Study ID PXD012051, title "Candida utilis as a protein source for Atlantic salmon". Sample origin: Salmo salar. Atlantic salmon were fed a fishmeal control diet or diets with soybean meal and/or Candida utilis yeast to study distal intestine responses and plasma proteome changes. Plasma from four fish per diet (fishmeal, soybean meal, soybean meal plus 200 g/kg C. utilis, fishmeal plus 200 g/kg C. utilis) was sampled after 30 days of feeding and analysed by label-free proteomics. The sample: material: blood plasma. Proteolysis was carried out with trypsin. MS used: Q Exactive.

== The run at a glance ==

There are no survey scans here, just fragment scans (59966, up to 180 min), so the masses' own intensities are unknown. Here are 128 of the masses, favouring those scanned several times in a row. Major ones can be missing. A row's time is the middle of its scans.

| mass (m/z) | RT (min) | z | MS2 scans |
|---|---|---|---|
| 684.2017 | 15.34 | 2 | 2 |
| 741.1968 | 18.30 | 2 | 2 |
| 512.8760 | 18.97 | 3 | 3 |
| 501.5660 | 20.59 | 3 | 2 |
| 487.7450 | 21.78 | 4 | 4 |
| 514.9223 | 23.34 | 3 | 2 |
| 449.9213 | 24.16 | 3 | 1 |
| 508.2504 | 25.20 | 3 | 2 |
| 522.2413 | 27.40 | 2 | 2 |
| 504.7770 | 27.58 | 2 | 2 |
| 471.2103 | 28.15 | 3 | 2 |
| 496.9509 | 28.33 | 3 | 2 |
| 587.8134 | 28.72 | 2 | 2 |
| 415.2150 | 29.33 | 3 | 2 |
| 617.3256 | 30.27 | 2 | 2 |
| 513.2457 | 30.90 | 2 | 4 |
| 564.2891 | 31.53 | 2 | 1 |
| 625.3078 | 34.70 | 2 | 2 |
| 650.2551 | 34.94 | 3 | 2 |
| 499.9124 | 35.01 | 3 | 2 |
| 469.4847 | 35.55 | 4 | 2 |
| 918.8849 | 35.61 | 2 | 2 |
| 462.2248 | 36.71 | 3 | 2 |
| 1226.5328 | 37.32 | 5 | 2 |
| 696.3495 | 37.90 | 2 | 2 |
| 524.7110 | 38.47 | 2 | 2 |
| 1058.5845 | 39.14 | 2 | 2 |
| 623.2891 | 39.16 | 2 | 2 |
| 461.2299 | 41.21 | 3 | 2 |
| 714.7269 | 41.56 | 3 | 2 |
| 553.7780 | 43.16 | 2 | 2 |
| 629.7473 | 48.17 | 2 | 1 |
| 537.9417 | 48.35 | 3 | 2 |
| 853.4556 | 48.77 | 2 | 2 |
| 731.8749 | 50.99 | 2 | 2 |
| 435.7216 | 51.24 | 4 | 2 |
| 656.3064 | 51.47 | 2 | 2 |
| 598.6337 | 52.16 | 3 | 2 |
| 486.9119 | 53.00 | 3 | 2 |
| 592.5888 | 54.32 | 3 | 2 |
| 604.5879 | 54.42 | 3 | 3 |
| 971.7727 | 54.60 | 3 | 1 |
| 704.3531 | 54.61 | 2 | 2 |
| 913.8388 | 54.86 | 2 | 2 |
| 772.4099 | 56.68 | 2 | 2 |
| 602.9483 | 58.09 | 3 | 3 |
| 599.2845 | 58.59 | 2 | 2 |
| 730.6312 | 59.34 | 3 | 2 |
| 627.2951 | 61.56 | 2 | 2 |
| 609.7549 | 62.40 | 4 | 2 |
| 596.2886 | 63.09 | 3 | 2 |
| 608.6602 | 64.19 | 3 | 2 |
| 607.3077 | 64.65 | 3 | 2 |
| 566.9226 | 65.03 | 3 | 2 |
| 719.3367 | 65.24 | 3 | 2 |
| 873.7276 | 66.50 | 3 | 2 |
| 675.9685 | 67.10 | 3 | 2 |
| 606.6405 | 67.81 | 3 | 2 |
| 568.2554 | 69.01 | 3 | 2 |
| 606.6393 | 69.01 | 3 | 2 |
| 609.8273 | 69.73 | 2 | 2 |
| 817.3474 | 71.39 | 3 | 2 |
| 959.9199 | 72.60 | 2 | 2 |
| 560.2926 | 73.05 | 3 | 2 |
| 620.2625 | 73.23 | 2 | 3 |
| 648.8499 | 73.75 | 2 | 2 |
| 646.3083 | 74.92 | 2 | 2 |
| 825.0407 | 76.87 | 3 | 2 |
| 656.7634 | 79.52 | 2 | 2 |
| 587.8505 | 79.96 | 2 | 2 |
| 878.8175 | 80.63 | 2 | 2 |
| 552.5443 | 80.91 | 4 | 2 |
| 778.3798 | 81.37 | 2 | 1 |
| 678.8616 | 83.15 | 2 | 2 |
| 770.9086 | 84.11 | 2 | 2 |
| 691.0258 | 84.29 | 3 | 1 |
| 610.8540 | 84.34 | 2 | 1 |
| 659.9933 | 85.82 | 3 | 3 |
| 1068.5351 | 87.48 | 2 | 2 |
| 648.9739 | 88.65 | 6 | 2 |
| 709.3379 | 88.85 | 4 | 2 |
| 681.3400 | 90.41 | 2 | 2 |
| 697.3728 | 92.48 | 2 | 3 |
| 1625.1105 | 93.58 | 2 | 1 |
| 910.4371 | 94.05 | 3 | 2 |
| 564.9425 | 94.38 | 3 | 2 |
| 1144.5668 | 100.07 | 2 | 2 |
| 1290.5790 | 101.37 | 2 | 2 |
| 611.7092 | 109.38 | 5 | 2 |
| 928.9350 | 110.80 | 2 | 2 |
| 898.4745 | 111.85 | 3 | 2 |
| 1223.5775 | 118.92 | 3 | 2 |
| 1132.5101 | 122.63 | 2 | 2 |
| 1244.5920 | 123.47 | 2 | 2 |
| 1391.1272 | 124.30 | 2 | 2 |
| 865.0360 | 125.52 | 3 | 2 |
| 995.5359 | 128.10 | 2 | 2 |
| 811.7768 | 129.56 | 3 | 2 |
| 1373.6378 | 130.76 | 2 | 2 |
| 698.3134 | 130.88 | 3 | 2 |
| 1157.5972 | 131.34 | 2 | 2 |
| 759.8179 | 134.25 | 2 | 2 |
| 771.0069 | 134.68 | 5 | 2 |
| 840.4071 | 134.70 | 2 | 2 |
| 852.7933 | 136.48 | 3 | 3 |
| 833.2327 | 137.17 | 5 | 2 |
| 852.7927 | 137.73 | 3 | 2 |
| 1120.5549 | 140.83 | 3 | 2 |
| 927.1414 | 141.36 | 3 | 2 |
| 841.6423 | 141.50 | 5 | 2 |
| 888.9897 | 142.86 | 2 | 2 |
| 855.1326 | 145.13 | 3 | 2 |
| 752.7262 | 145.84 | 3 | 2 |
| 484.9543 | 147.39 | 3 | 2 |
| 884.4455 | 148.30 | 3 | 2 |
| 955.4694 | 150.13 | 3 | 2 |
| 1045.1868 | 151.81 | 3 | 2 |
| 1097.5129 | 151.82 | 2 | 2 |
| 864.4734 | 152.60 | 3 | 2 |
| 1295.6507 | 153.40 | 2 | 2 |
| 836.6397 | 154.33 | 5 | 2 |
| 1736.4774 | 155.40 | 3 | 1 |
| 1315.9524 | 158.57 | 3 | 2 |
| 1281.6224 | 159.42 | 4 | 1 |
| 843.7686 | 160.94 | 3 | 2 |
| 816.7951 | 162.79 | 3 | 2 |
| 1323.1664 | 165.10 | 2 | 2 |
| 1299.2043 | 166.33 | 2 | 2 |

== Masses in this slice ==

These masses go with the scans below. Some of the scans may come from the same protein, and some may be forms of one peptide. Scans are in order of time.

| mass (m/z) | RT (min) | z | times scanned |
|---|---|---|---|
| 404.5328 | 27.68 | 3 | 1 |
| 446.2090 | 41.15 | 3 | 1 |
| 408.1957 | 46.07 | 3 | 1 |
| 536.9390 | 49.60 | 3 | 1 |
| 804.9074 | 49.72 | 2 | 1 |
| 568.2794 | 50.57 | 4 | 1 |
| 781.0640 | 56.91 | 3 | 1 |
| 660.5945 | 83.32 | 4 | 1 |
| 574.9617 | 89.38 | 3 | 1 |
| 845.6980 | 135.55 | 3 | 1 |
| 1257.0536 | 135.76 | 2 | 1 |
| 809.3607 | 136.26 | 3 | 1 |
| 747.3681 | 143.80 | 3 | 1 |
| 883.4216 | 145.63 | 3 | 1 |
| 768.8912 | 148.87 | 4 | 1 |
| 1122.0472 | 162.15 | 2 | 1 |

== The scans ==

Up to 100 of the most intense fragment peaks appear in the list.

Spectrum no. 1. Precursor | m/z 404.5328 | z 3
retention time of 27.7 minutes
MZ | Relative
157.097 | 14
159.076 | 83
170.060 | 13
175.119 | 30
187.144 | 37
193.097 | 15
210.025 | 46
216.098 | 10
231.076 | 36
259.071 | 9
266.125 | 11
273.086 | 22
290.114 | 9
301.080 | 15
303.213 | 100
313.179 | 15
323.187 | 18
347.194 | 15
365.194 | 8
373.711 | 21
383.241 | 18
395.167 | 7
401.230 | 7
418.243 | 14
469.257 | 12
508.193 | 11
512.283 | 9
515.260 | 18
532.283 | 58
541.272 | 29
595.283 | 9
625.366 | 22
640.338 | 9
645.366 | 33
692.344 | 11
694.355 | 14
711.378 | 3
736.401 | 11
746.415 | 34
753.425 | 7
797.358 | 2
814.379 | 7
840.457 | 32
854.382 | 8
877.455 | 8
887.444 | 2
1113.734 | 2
Assignments:
ion	m/z
y_1 +R	175.119
y_2 +K	303.213
y_3 +D	418.243
y_4 +N	532.283
y_5 +I	645.366
y_5++	323.187
y_6 +T	746.415
y_6++	373.711
y_7 +M	877.455
y_4-NH3	515.260
y_6-NH3++	365.194
Peptide matches:
1) NGYMTINDKR	99%

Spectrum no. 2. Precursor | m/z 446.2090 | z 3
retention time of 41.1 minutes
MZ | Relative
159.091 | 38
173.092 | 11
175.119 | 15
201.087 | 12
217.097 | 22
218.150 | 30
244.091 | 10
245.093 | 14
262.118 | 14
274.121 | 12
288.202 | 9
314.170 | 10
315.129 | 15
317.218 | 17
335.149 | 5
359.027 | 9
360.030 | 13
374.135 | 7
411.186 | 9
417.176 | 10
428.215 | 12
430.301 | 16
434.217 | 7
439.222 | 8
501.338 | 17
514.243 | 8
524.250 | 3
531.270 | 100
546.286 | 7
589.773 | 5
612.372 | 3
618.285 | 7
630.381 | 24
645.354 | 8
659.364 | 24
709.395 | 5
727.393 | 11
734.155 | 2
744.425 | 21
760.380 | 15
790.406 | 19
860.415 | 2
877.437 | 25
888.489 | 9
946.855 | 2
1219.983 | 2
Assignments:
ion	m/z
y_1 +R	175.119
y_2 +C(+57.02)	335.149
y_3 +V	434.217
y_4 +P	531.270
y_5 +K	659.364
y_6 +M	790.406
y_7 +S	877.437
y_7++	439.222
y_9++ +DW	589.773
y_10++ +G	618.285
y_4-NH3	514.243
y_7-NH3	860.415
imm. W	159.091
Peptide matches:
1) TGDWSMKPVC(+57.02)R	99%

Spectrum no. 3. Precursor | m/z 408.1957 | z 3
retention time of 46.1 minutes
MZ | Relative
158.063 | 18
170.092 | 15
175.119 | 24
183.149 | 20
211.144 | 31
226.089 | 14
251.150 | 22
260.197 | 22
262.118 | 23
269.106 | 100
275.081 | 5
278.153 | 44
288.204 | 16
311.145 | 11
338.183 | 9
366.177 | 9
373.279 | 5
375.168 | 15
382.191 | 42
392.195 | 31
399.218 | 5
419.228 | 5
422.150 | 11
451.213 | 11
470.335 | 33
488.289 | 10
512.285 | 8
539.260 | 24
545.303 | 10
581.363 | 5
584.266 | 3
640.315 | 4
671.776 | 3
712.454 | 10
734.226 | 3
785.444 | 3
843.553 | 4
Assignments:
ion	m/z
y_2 +MK	278.153
y_3 +N	392.195
y_4 +F	539.260
y_5 +T	640.315
b_2 +MH	269.106
b_3 +L	382.191
y_3-NH3	375.168
b_4-H2O	451.213
HL internal	251.150
FN internal	262.118
HLS internal	338.183
Peptide matches:
1) MHLSNTFNMK	99%

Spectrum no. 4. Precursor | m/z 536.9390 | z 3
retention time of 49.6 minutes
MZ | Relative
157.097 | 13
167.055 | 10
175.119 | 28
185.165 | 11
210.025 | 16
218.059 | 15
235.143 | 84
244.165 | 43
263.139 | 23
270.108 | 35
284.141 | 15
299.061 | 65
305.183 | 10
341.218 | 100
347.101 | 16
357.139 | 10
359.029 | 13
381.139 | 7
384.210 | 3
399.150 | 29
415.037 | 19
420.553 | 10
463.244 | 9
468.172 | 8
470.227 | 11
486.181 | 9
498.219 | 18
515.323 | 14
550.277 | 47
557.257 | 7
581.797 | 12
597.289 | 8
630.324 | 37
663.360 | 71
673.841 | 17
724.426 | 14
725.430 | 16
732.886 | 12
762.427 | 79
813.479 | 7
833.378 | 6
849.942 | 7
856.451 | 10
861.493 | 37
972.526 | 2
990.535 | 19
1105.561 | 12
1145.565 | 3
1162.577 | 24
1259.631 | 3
Assignments:
ion	m/z
y_1 +R	175.119
y_3 +C(+57.02)K	463.244
y_4 +S	550.277
y_5 +L	663.360
y_6 +V	762.427
y_7 +V	861.493
y_8 +E	990.535
y_9 +D	1105.561
y_10 +G	1162.577
y_10++	581.797
y_11 +P	1259.631
y_11++	630.324
y_11+++	420.553
y_12++ +S	673.841
b_2 +VY	263.139
y_8-H2O	972.526
y_10-NH3	1145.565
a_2	235.143
PGD internal	270.108
SPGD internal	357.139
PGDE internal	399.150
PGDEV internal	498.219
PGDEVV internal	597.289
Peptide matches:
1) VYSPGDEVVLSC(+57.02)KR	99%

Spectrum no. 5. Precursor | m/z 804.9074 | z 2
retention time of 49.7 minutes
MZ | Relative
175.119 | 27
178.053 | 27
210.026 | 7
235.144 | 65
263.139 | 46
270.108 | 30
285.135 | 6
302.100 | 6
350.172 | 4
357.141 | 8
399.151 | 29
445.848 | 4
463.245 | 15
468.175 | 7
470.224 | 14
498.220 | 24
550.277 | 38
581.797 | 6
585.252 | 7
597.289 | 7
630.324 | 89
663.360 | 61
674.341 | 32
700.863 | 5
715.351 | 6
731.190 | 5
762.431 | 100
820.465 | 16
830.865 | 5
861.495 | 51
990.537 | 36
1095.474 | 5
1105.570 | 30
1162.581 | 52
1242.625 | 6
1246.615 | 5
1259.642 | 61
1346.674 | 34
The same neutral mass as scan 4, in a different charge state and at about the same time. The peaks in common include scan 4's y_6, y_7, y_8, y_9, y_10, y_10++, y_11 and y_11++.
Assignments:
ion	m/z
y_1 +R	175.119
y_3 +C(+57.02)K	463.245
y_4 +S	550.277
y_5 +L	663.360
y_6 +V	762.431
y_7 +V	861.495
y_8 +E	990.537
y_9 +D	1105.570
y_10 +G	1162.581
y_10++	581.797
y_11 +P	1259.642
y_11++	630.324
y_12 +S	1346.674
b_2 +VY	263.139
b_3 +S	350.172
y_11-NH3	1242.625
a_2	235.144
PGD internal	270.108
GDE internal	302.100
SPGD internal	357.141
PGDE internal	399.151
PGDEV internal	498.220
PGDEVV internal	597.289
Peptide matches:
1) VYSPGDEVVLSC(+57.02)KR	99%

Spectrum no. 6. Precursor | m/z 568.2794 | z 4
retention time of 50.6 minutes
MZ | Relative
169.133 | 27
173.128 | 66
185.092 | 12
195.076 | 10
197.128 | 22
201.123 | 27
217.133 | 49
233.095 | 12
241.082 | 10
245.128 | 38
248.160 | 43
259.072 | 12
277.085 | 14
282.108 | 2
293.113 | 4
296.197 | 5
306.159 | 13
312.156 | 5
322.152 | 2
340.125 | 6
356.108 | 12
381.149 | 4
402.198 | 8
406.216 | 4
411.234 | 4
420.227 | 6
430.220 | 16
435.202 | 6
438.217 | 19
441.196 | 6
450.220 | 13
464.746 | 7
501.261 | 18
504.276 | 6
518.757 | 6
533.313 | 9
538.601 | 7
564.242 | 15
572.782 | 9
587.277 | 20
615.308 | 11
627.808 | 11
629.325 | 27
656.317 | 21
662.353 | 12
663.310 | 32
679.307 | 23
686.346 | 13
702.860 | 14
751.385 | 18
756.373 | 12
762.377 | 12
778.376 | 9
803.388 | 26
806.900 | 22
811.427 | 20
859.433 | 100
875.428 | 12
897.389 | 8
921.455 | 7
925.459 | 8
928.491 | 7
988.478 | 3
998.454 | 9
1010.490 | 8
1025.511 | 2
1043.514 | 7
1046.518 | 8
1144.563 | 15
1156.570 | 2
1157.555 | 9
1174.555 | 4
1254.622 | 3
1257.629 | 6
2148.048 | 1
Assignments:
ion	m/z
y_4	504.276
y_7 +PSD	803.388
y_7++	402.198
y_9 +DK	1046.518
y_11++ +HQ	656.317
y_13++ +SI	756.373
y_14++ +T	806.900
Peptide matches:
1) GLEEDITSIHQDKPSDQTQK via the M+1 peak	90%

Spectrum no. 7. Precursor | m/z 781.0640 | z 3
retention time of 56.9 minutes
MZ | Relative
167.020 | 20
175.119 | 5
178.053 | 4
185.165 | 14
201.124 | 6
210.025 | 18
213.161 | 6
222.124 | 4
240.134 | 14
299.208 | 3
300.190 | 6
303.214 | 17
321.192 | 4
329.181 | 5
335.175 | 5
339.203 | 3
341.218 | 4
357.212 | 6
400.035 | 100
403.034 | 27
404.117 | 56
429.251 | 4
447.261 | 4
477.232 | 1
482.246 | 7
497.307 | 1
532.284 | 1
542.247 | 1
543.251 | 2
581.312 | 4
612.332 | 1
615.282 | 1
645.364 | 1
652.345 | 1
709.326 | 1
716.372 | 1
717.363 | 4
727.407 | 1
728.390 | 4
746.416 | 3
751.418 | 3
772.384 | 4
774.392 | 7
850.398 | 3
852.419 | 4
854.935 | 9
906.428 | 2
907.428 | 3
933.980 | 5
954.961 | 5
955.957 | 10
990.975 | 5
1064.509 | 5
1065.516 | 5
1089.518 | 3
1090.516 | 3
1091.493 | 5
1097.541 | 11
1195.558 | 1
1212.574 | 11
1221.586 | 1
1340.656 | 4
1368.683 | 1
Assignments:
ion	m/z
y_1 +R	175.119
y_2 +K	303.214
y_4 +ND	532.284
y_5 +I	645.364
y_6 +T	746.416
y_9 +GYM	1097.541
y_10 +N(+0.98)	1212.574
y_11 +K	1340.656
y_15++	854.935
y_17++ +SA	933.980
y_19++ +TC(+57.02)	1064.509
b_2 +LV	213.161
y_10-NH3	1195.558
b_5-H2O	543.251
a_2	185.165
Peptide matches:
1) LVTC(+57.02)SAPTGIKN(+0.98)GYMTINDKR via the M+1 peak	90%

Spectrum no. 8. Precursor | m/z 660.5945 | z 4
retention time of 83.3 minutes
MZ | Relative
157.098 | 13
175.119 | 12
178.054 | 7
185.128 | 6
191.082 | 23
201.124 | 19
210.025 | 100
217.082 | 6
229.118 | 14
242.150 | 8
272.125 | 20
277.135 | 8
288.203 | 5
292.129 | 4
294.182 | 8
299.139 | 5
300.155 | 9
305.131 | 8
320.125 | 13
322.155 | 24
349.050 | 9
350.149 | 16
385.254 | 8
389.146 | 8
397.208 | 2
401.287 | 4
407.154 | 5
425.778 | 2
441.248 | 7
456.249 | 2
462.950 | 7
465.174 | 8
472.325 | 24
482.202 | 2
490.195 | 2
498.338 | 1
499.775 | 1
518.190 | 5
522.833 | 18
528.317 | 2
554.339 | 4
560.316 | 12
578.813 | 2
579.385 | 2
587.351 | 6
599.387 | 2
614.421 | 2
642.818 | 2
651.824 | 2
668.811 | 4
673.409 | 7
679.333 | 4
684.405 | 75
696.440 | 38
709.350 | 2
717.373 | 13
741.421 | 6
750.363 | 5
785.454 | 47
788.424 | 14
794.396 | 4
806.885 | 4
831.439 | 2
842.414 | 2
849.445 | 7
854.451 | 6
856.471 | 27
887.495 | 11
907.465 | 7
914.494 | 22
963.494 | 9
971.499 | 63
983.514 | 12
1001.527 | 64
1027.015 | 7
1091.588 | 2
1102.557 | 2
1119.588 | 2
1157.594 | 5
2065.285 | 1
Assignments:
ion	m/z
y_2 +FK	294.182
y_3 +F	441.248
y_4 +L	554.339
y_6 +HY	854.451
y_8 +QH	1119.588
y_15++	907.465
y_16++ +Q	971.499
b_2 +GV	157.098
b_3 +D	272.125
b_5 +LA	456.249
y_8-NH3	1102.557
y_14-NH3++	842.414
y_17-NH3++	1027.015
Peptide matches:
1) GVDLALQQLNSHSGVQHHYLFFK via the M+1 peak	90%

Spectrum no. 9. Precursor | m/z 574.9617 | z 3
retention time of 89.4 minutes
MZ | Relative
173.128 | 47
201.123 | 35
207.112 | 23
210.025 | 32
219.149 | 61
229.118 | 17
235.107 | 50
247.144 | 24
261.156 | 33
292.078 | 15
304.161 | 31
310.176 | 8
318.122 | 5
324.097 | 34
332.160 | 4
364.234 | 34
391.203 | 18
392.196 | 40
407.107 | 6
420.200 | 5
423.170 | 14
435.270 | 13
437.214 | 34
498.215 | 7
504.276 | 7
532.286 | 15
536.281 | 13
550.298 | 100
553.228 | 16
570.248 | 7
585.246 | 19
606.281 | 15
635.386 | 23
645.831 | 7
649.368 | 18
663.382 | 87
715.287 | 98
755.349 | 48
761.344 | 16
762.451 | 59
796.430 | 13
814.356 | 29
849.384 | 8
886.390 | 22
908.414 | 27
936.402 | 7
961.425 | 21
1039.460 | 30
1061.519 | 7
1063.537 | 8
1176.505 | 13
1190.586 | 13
Assignments:
ion	m/z
y_2 +NK	261.156
y_5 +FC(+57.02)M(+15.99)	715.287
y_6 +V	814.356
y_7 +F	961.425
b_3 +ILH	364.234
b_4 +A	435.270
b_5 +D	550.298
b_6 +I	663.382
b_7 +V	762.451
b_5-H2O	532.286
a_6	635.386
LHAD internal	437.214
Peptide matches:
1) ILHADIVFVFC(+57.02)M(+15.99)NK	99%

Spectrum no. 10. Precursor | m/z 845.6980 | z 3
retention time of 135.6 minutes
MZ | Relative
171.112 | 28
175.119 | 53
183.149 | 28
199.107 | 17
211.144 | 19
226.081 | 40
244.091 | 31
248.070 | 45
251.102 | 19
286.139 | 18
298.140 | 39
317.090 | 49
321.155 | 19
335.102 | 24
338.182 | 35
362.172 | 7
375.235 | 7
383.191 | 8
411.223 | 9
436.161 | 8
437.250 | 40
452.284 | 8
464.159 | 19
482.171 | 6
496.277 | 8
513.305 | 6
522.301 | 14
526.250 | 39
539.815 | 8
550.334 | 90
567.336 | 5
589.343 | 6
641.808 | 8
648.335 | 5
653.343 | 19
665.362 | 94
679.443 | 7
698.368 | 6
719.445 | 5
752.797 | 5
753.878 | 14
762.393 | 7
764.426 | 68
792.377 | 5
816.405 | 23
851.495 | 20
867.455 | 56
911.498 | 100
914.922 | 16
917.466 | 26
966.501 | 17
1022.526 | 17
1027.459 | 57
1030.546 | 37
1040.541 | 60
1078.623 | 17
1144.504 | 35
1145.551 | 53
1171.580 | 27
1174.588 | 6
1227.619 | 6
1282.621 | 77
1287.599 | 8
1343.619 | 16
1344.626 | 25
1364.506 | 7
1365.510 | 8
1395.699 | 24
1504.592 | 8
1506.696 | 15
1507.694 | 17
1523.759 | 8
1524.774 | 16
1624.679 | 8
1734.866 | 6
Assignments:
ion	m/z
y_1 +R	175.119
y_2 +Y	338.182
y_3 +V	437.250
y_4 +I	550.334
y_5 +D	665.362
y_6 +V	764.426
y_7 +F	911.498
y_8 +E	1040.541
y_9 +M	1171.580
y_11 +GD	1343.619
y_12 +Y	1506.696
y_17++	1027.459
y_19++ +SF	1144.504
b_2 +SC(+57.02)	248.070
b_3 +S	335.102
b_4 +F	482.171
b_12	1364.506
y_2-NH3	321.155
y_5-NH3	648.335
y_8-H2O	1022.526
b_3-H2O	317.090
b_4-H2O	464.159
FVD internal	362.172
y_11 M+1	1344.626
b_12 M+1	1365.510
y_12 M+1	1507.694
Peptide matches:
1) SC(+57.02)SFPEALDYGDMEFVDIVYR and a sodium ion in place of a proton (+21.982 Da), position not fixed by the fragments	90%

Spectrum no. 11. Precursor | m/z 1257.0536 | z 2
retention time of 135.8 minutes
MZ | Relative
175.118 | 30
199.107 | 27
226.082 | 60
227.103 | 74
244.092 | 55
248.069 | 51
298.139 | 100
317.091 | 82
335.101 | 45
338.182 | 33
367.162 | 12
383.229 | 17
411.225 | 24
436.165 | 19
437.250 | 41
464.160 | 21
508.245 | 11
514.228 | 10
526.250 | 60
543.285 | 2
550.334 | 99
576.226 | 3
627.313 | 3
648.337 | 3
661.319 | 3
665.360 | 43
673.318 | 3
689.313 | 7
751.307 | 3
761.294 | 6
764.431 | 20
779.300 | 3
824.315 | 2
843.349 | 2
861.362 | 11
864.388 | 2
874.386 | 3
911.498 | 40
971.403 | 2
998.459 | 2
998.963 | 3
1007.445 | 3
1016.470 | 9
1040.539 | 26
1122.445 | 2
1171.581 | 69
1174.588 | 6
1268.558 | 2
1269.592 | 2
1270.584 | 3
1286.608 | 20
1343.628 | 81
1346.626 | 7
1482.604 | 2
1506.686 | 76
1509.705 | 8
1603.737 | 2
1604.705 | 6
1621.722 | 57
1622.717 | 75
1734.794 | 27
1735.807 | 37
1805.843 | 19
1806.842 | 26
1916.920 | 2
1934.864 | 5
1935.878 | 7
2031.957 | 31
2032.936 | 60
Compared with scan 10, this peptide measures about 21.98 Da lighter. Recurring here: scan 10's y_4, y_5, y_6, y_7, y_8, y_9, y_11 and y_12. Moved by the same mass, divided by the ion's charge: that scan's y_17++ to 1016.470.
Assignments:
ion	m/z
y_1 +R	175.118
y_2 +Y	338.182
y_3 +V	437.250
y_4 +I	550.334
y_5 +D	665.360
y_6 +V	764.431
y_7 +F	911.498
y_8 +E	1040.539
y_9 +M	1171.581
y_10 +D	1286.608
y_11 +G	1343.628
y_12 +Y	1506.686
y_13 +D	1621.722
y_14 +L	1734.794
y_15 +A	1805.843
y_17++ +PE	1016.470
b_2 +SC(+57.02)	248.069
b_3 +S	335.101
b_7	779.300
y_5-NH3	648.337
y_13-NH3	1604.705
b_3-H2O	317.091
b_4-H2O	464.160
b_7-H2O	761.294
a_7	751.307
PE-CO internal	199.107
PE internal	227.103
PEA internal	298.139
PEAL internal	411.225
PEALD internal	526.250
PEALDY internal	689.313
y_13 M+1	1622.717
y_14 M+1	1735.807
y_15 M+1	1806.842
Peptide matches:
1) SC(+57.02)SFPEALDYGDMEFVDIVYR	99%

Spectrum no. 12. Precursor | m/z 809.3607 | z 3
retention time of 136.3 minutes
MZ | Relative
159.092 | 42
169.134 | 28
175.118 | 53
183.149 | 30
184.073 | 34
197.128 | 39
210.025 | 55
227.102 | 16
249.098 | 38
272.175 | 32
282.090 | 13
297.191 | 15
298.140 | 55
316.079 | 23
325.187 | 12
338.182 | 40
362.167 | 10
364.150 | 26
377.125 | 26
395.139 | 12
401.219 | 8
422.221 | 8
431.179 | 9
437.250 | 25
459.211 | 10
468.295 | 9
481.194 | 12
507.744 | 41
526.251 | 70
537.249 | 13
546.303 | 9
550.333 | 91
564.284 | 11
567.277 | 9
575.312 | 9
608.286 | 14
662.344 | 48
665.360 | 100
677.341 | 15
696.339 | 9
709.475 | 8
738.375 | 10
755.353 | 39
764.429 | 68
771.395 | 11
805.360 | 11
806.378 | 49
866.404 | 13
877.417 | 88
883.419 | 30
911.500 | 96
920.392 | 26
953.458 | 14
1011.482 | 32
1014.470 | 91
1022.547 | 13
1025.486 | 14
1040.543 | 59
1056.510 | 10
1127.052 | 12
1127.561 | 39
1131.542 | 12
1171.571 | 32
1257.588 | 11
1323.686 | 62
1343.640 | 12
Relative to scan 11, this peptide measures about 87.03 Da lighter. The peaks in common include that scan's y_3, y_4, y_5, y_6, y_7, y_8, y_9 and y_11.
Assignments:
ion	m/z
y_1 +R	175.118
y_2 +Y	338.182
y_3 +V	437.250
y_4 +I	550.333
y_5 +D	665.360
y_6 +V	764.429
y_7 +F	911.500
y_8 +E	1040.543
y_9 +M	1171.571
y_11 +GD	1343.640
b_3 +C(+57.02)SF	395.139
b_7	805.360
b_8 +D	920.392
y_8-H2O	1022.547
b_3-H2O	377.125
PEA internal	298.140
PEALD internal	526.251
Peptide matches:
1) C(+57.02)SFPEALDYGDMEFVDIVYR	99%

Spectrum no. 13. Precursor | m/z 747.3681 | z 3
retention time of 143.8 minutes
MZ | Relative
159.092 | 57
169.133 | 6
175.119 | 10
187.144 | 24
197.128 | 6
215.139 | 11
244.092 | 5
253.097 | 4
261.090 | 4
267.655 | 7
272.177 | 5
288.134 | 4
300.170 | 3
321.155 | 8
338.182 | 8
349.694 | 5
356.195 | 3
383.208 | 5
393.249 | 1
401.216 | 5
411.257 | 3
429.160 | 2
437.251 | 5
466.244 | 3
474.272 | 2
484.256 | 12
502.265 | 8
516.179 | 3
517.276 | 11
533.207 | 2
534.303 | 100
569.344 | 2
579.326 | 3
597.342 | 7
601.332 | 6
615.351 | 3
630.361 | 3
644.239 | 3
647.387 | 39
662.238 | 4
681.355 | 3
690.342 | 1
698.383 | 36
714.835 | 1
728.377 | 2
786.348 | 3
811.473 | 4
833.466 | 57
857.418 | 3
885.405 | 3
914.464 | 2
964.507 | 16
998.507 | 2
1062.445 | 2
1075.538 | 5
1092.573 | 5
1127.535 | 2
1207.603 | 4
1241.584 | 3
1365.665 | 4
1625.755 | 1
Assignments:
ion	m/z
y_1 +R	175.119
y_2 +Y	338.182
y_3 +V	437.251
y_4 +P	534.303
y_4++	267.655
y_5 +L	647.387
y_6 +W	833.466
y_7 +M	964.507
y_8 +Q	1092.573
y_9 +D	1207.603
y_11 +GT	1365.665
y_13 +ME	1625.755
b_2 +TL	215.139
b_3 +W	401.216
b_4 +T	502.265
b_5 +I	615.351
y_2-NH3	321.155
y_4-NH3	517.276
y_5-NH3	630.361
y_8-NH3	1075.538
b_2-H2O	197.128
b_3-H2O	383.208
b_4-H2O	484.256
b_5-H2O	597.342
b_6-H2O	728.377
b_7-H2O	857.418
a_2	187.144
a_4	474.272
DQ internal	244.092
ME internal	261.090
LW-CO internal	272.177
WT internal	288.134
LW internal	300.170
imm. W	159.092
Peptide matches:
1) TLWTIMEGTDQMWLPVYR	99%

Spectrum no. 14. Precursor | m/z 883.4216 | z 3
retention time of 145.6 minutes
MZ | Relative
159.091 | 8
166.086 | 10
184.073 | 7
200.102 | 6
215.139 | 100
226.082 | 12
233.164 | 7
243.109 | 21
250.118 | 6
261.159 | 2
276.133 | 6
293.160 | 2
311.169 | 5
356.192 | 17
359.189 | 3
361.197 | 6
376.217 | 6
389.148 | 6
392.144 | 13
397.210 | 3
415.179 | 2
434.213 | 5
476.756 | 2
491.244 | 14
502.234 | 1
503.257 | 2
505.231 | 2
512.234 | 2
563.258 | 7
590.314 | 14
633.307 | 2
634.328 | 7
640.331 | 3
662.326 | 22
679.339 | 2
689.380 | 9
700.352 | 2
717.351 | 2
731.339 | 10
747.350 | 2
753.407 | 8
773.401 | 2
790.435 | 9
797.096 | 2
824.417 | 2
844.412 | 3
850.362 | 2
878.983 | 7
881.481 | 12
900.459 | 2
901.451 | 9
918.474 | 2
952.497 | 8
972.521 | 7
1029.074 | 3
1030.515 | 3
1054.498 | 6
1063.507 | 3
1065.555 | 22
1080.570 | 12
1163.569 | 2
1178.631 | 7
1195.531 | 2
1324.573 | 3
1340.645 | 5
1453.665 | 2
Assignments:
ion	m/z
y_2 +NK	261.159
y_8	952.497
y_8++	476.756
y_9 +I	1065.555
y_11 +C(+57.02)D	1340.645
y_14++ +SFI	844.412
b_10	1195.531
y_10-NH3	1163.569
Peptide matches:
1) LLDFIDEDSFIC(+57.02)DIANVKQENK and a sodium ion in place of a proton (+21.982 Da), position not fixed by the fragments	40%

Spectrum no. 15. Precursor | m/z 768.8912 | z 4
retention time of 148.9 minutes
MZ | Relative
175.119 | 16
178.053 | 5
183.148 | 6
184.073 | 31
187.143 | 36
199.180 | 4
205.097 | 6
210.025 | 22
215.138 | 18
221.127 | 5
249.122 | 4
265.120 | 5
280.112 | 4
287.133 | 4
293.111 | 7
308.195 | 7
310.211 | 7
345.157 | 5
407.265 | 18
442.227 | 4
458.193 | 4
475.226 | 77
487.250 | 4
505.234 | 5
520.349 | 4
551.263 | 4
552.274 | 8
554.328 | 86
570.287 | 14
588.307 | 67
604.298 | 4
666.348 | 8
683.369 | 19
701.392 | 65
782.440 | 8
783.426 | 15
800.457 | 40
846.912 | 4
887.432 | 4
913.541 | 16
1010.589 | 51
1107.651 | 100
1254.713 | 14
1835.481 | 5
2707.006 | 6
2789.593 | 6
Assignments:
ion	m/z
y_1 +R	175.119
y_4 +GNE	475.226
y_8	913.541
y_9 +P	1010.589
y_10 +P	1107.651
y_10++	554.328
y_11 +F	1254.713
b_2 +TL	215.138
b_5 +TGN	487.250
b_6 +T	588.307
b_7 +I	701.392
b_8 +V	800.457
y_2-NH3	287.133
y_4-NH3	458.193
b_6-H2O	570.287
b_7-H2O	683.369
b_8-H2O	782.440
b_8-NH3	783.426
a_2	187.143
FG internal	205.097
TY internal	265.120
YE internal	293.111
PPL internal	308.195
PLV internal	310.211
PPLV internal	407.265
PPLVL internal	520.349
Peptide matches:
1) TLTGNTIVFGFGGTYEC(+57.02)FPPLVLIGNER	90%

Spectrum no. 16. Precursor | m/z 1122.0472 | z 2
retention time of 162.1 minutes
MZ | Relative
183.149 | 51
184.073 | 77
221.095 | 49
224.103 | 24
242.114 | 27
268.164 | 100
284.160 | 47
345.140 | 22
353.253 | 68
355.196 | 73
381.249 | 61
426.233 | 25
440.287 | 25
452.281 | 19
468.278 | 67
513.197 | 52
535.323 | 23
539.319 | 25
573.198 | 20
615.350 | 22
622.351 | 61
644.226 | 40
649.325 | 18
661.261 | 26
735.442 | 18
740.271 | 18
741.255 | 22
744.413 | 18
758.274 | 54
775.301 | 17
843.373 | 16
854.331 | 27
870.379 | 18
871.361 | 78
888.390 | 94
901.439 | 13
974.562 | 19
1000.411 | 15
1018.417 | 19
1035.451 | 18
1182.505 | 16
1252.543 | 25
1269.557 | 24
Assignments: no ion series assigned
Peptide matches: unidentified

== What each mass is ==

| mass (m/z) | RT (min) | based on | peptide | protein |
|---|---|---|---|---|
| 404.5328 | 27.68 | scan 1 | NGYMTINDKR | APOH |
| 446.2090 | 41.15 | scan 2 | TGDWSMKPVC(+57.02)R | APOH |
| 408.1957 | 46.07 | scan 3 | MHLSNTFNMK | si:ch211-194m7.8 |
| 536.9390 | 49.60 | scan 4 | VYSPGDEVVLSC(+57.02)KR | APOH |
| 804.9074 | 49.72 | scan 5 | VYSPGDEVVLSC(+57.02)KR | APOH |
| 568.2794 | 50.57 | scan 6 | GLEEDITSIHQDKPSDQTQK via the M+1 peak | si:ch211-194m7.8 |
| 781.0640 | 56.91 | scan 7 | LVTC(+57.02)SAPTGIKN(+0.98)GYMTINDKR via the M+1 peak | APOH |
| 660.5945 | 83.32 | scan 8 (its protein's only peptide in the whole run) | GVDLALQQLNSHSGVQHHYLFFK via the M+1 peak | Retinoic acid receptor responder protein 2 (A0A1S3Q8W9) (rests on one peptide) |
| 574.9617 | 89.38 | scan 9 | ILHADIVFVFC(+57.02)M(+15.99)NK | APOH |
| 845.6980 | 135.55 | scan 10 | SC(+57.02)SFPEALDYGDMEFVDIVYR, carrying a sodium ion in place of a proton (+21.982 Da) at an undetermined site | APOH |
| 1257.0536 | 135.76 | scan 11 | SC(+57.02)SFPEALDYGDMEFVDIVYR | APOH |
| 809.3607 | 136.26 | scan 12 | C(+57.02)SFPEALDYGDMEFVDIVYR | APOH |
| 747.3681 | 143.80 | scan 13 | TLWTIMEGTDQMWLPVYR | Phosphoglycerate mutase (B5DGT9) |
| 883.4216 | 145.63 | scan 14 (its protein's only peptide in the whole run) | LLDFIDEDSFIC(+57.02)DIANVKQENK with a sodium ion in place of a proton (+21.982 Da) (unlocalised) (only a guess) | a variant or close relative of pygma, if the peptide is right (rests on one peptide) |
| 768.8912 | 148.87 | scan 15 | TLTGNTIVFGFGGTYEC(+57.02)FPPLVLIGNER | APOH |
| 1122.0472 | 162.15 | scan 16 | no label | - |

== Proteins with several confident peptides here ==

- Scans 1, 2, 4, 5, 7, 9, 10, 11, 12 and 15: 8 peptides of Beta-2-glycoprotein 1 (APOH, C0H7U1). These scans cover residues 42-55, 85-105, 160-187, 204-224, 253-263 and 292-305 of its 350 residues.
- Scans 3 and 6: 2 peptides of Olfactomedin-4 (si:ch211-194m7.8, A0A1S3KM81). These scans cover residues 112-131 and 146-155 of its 458 residues.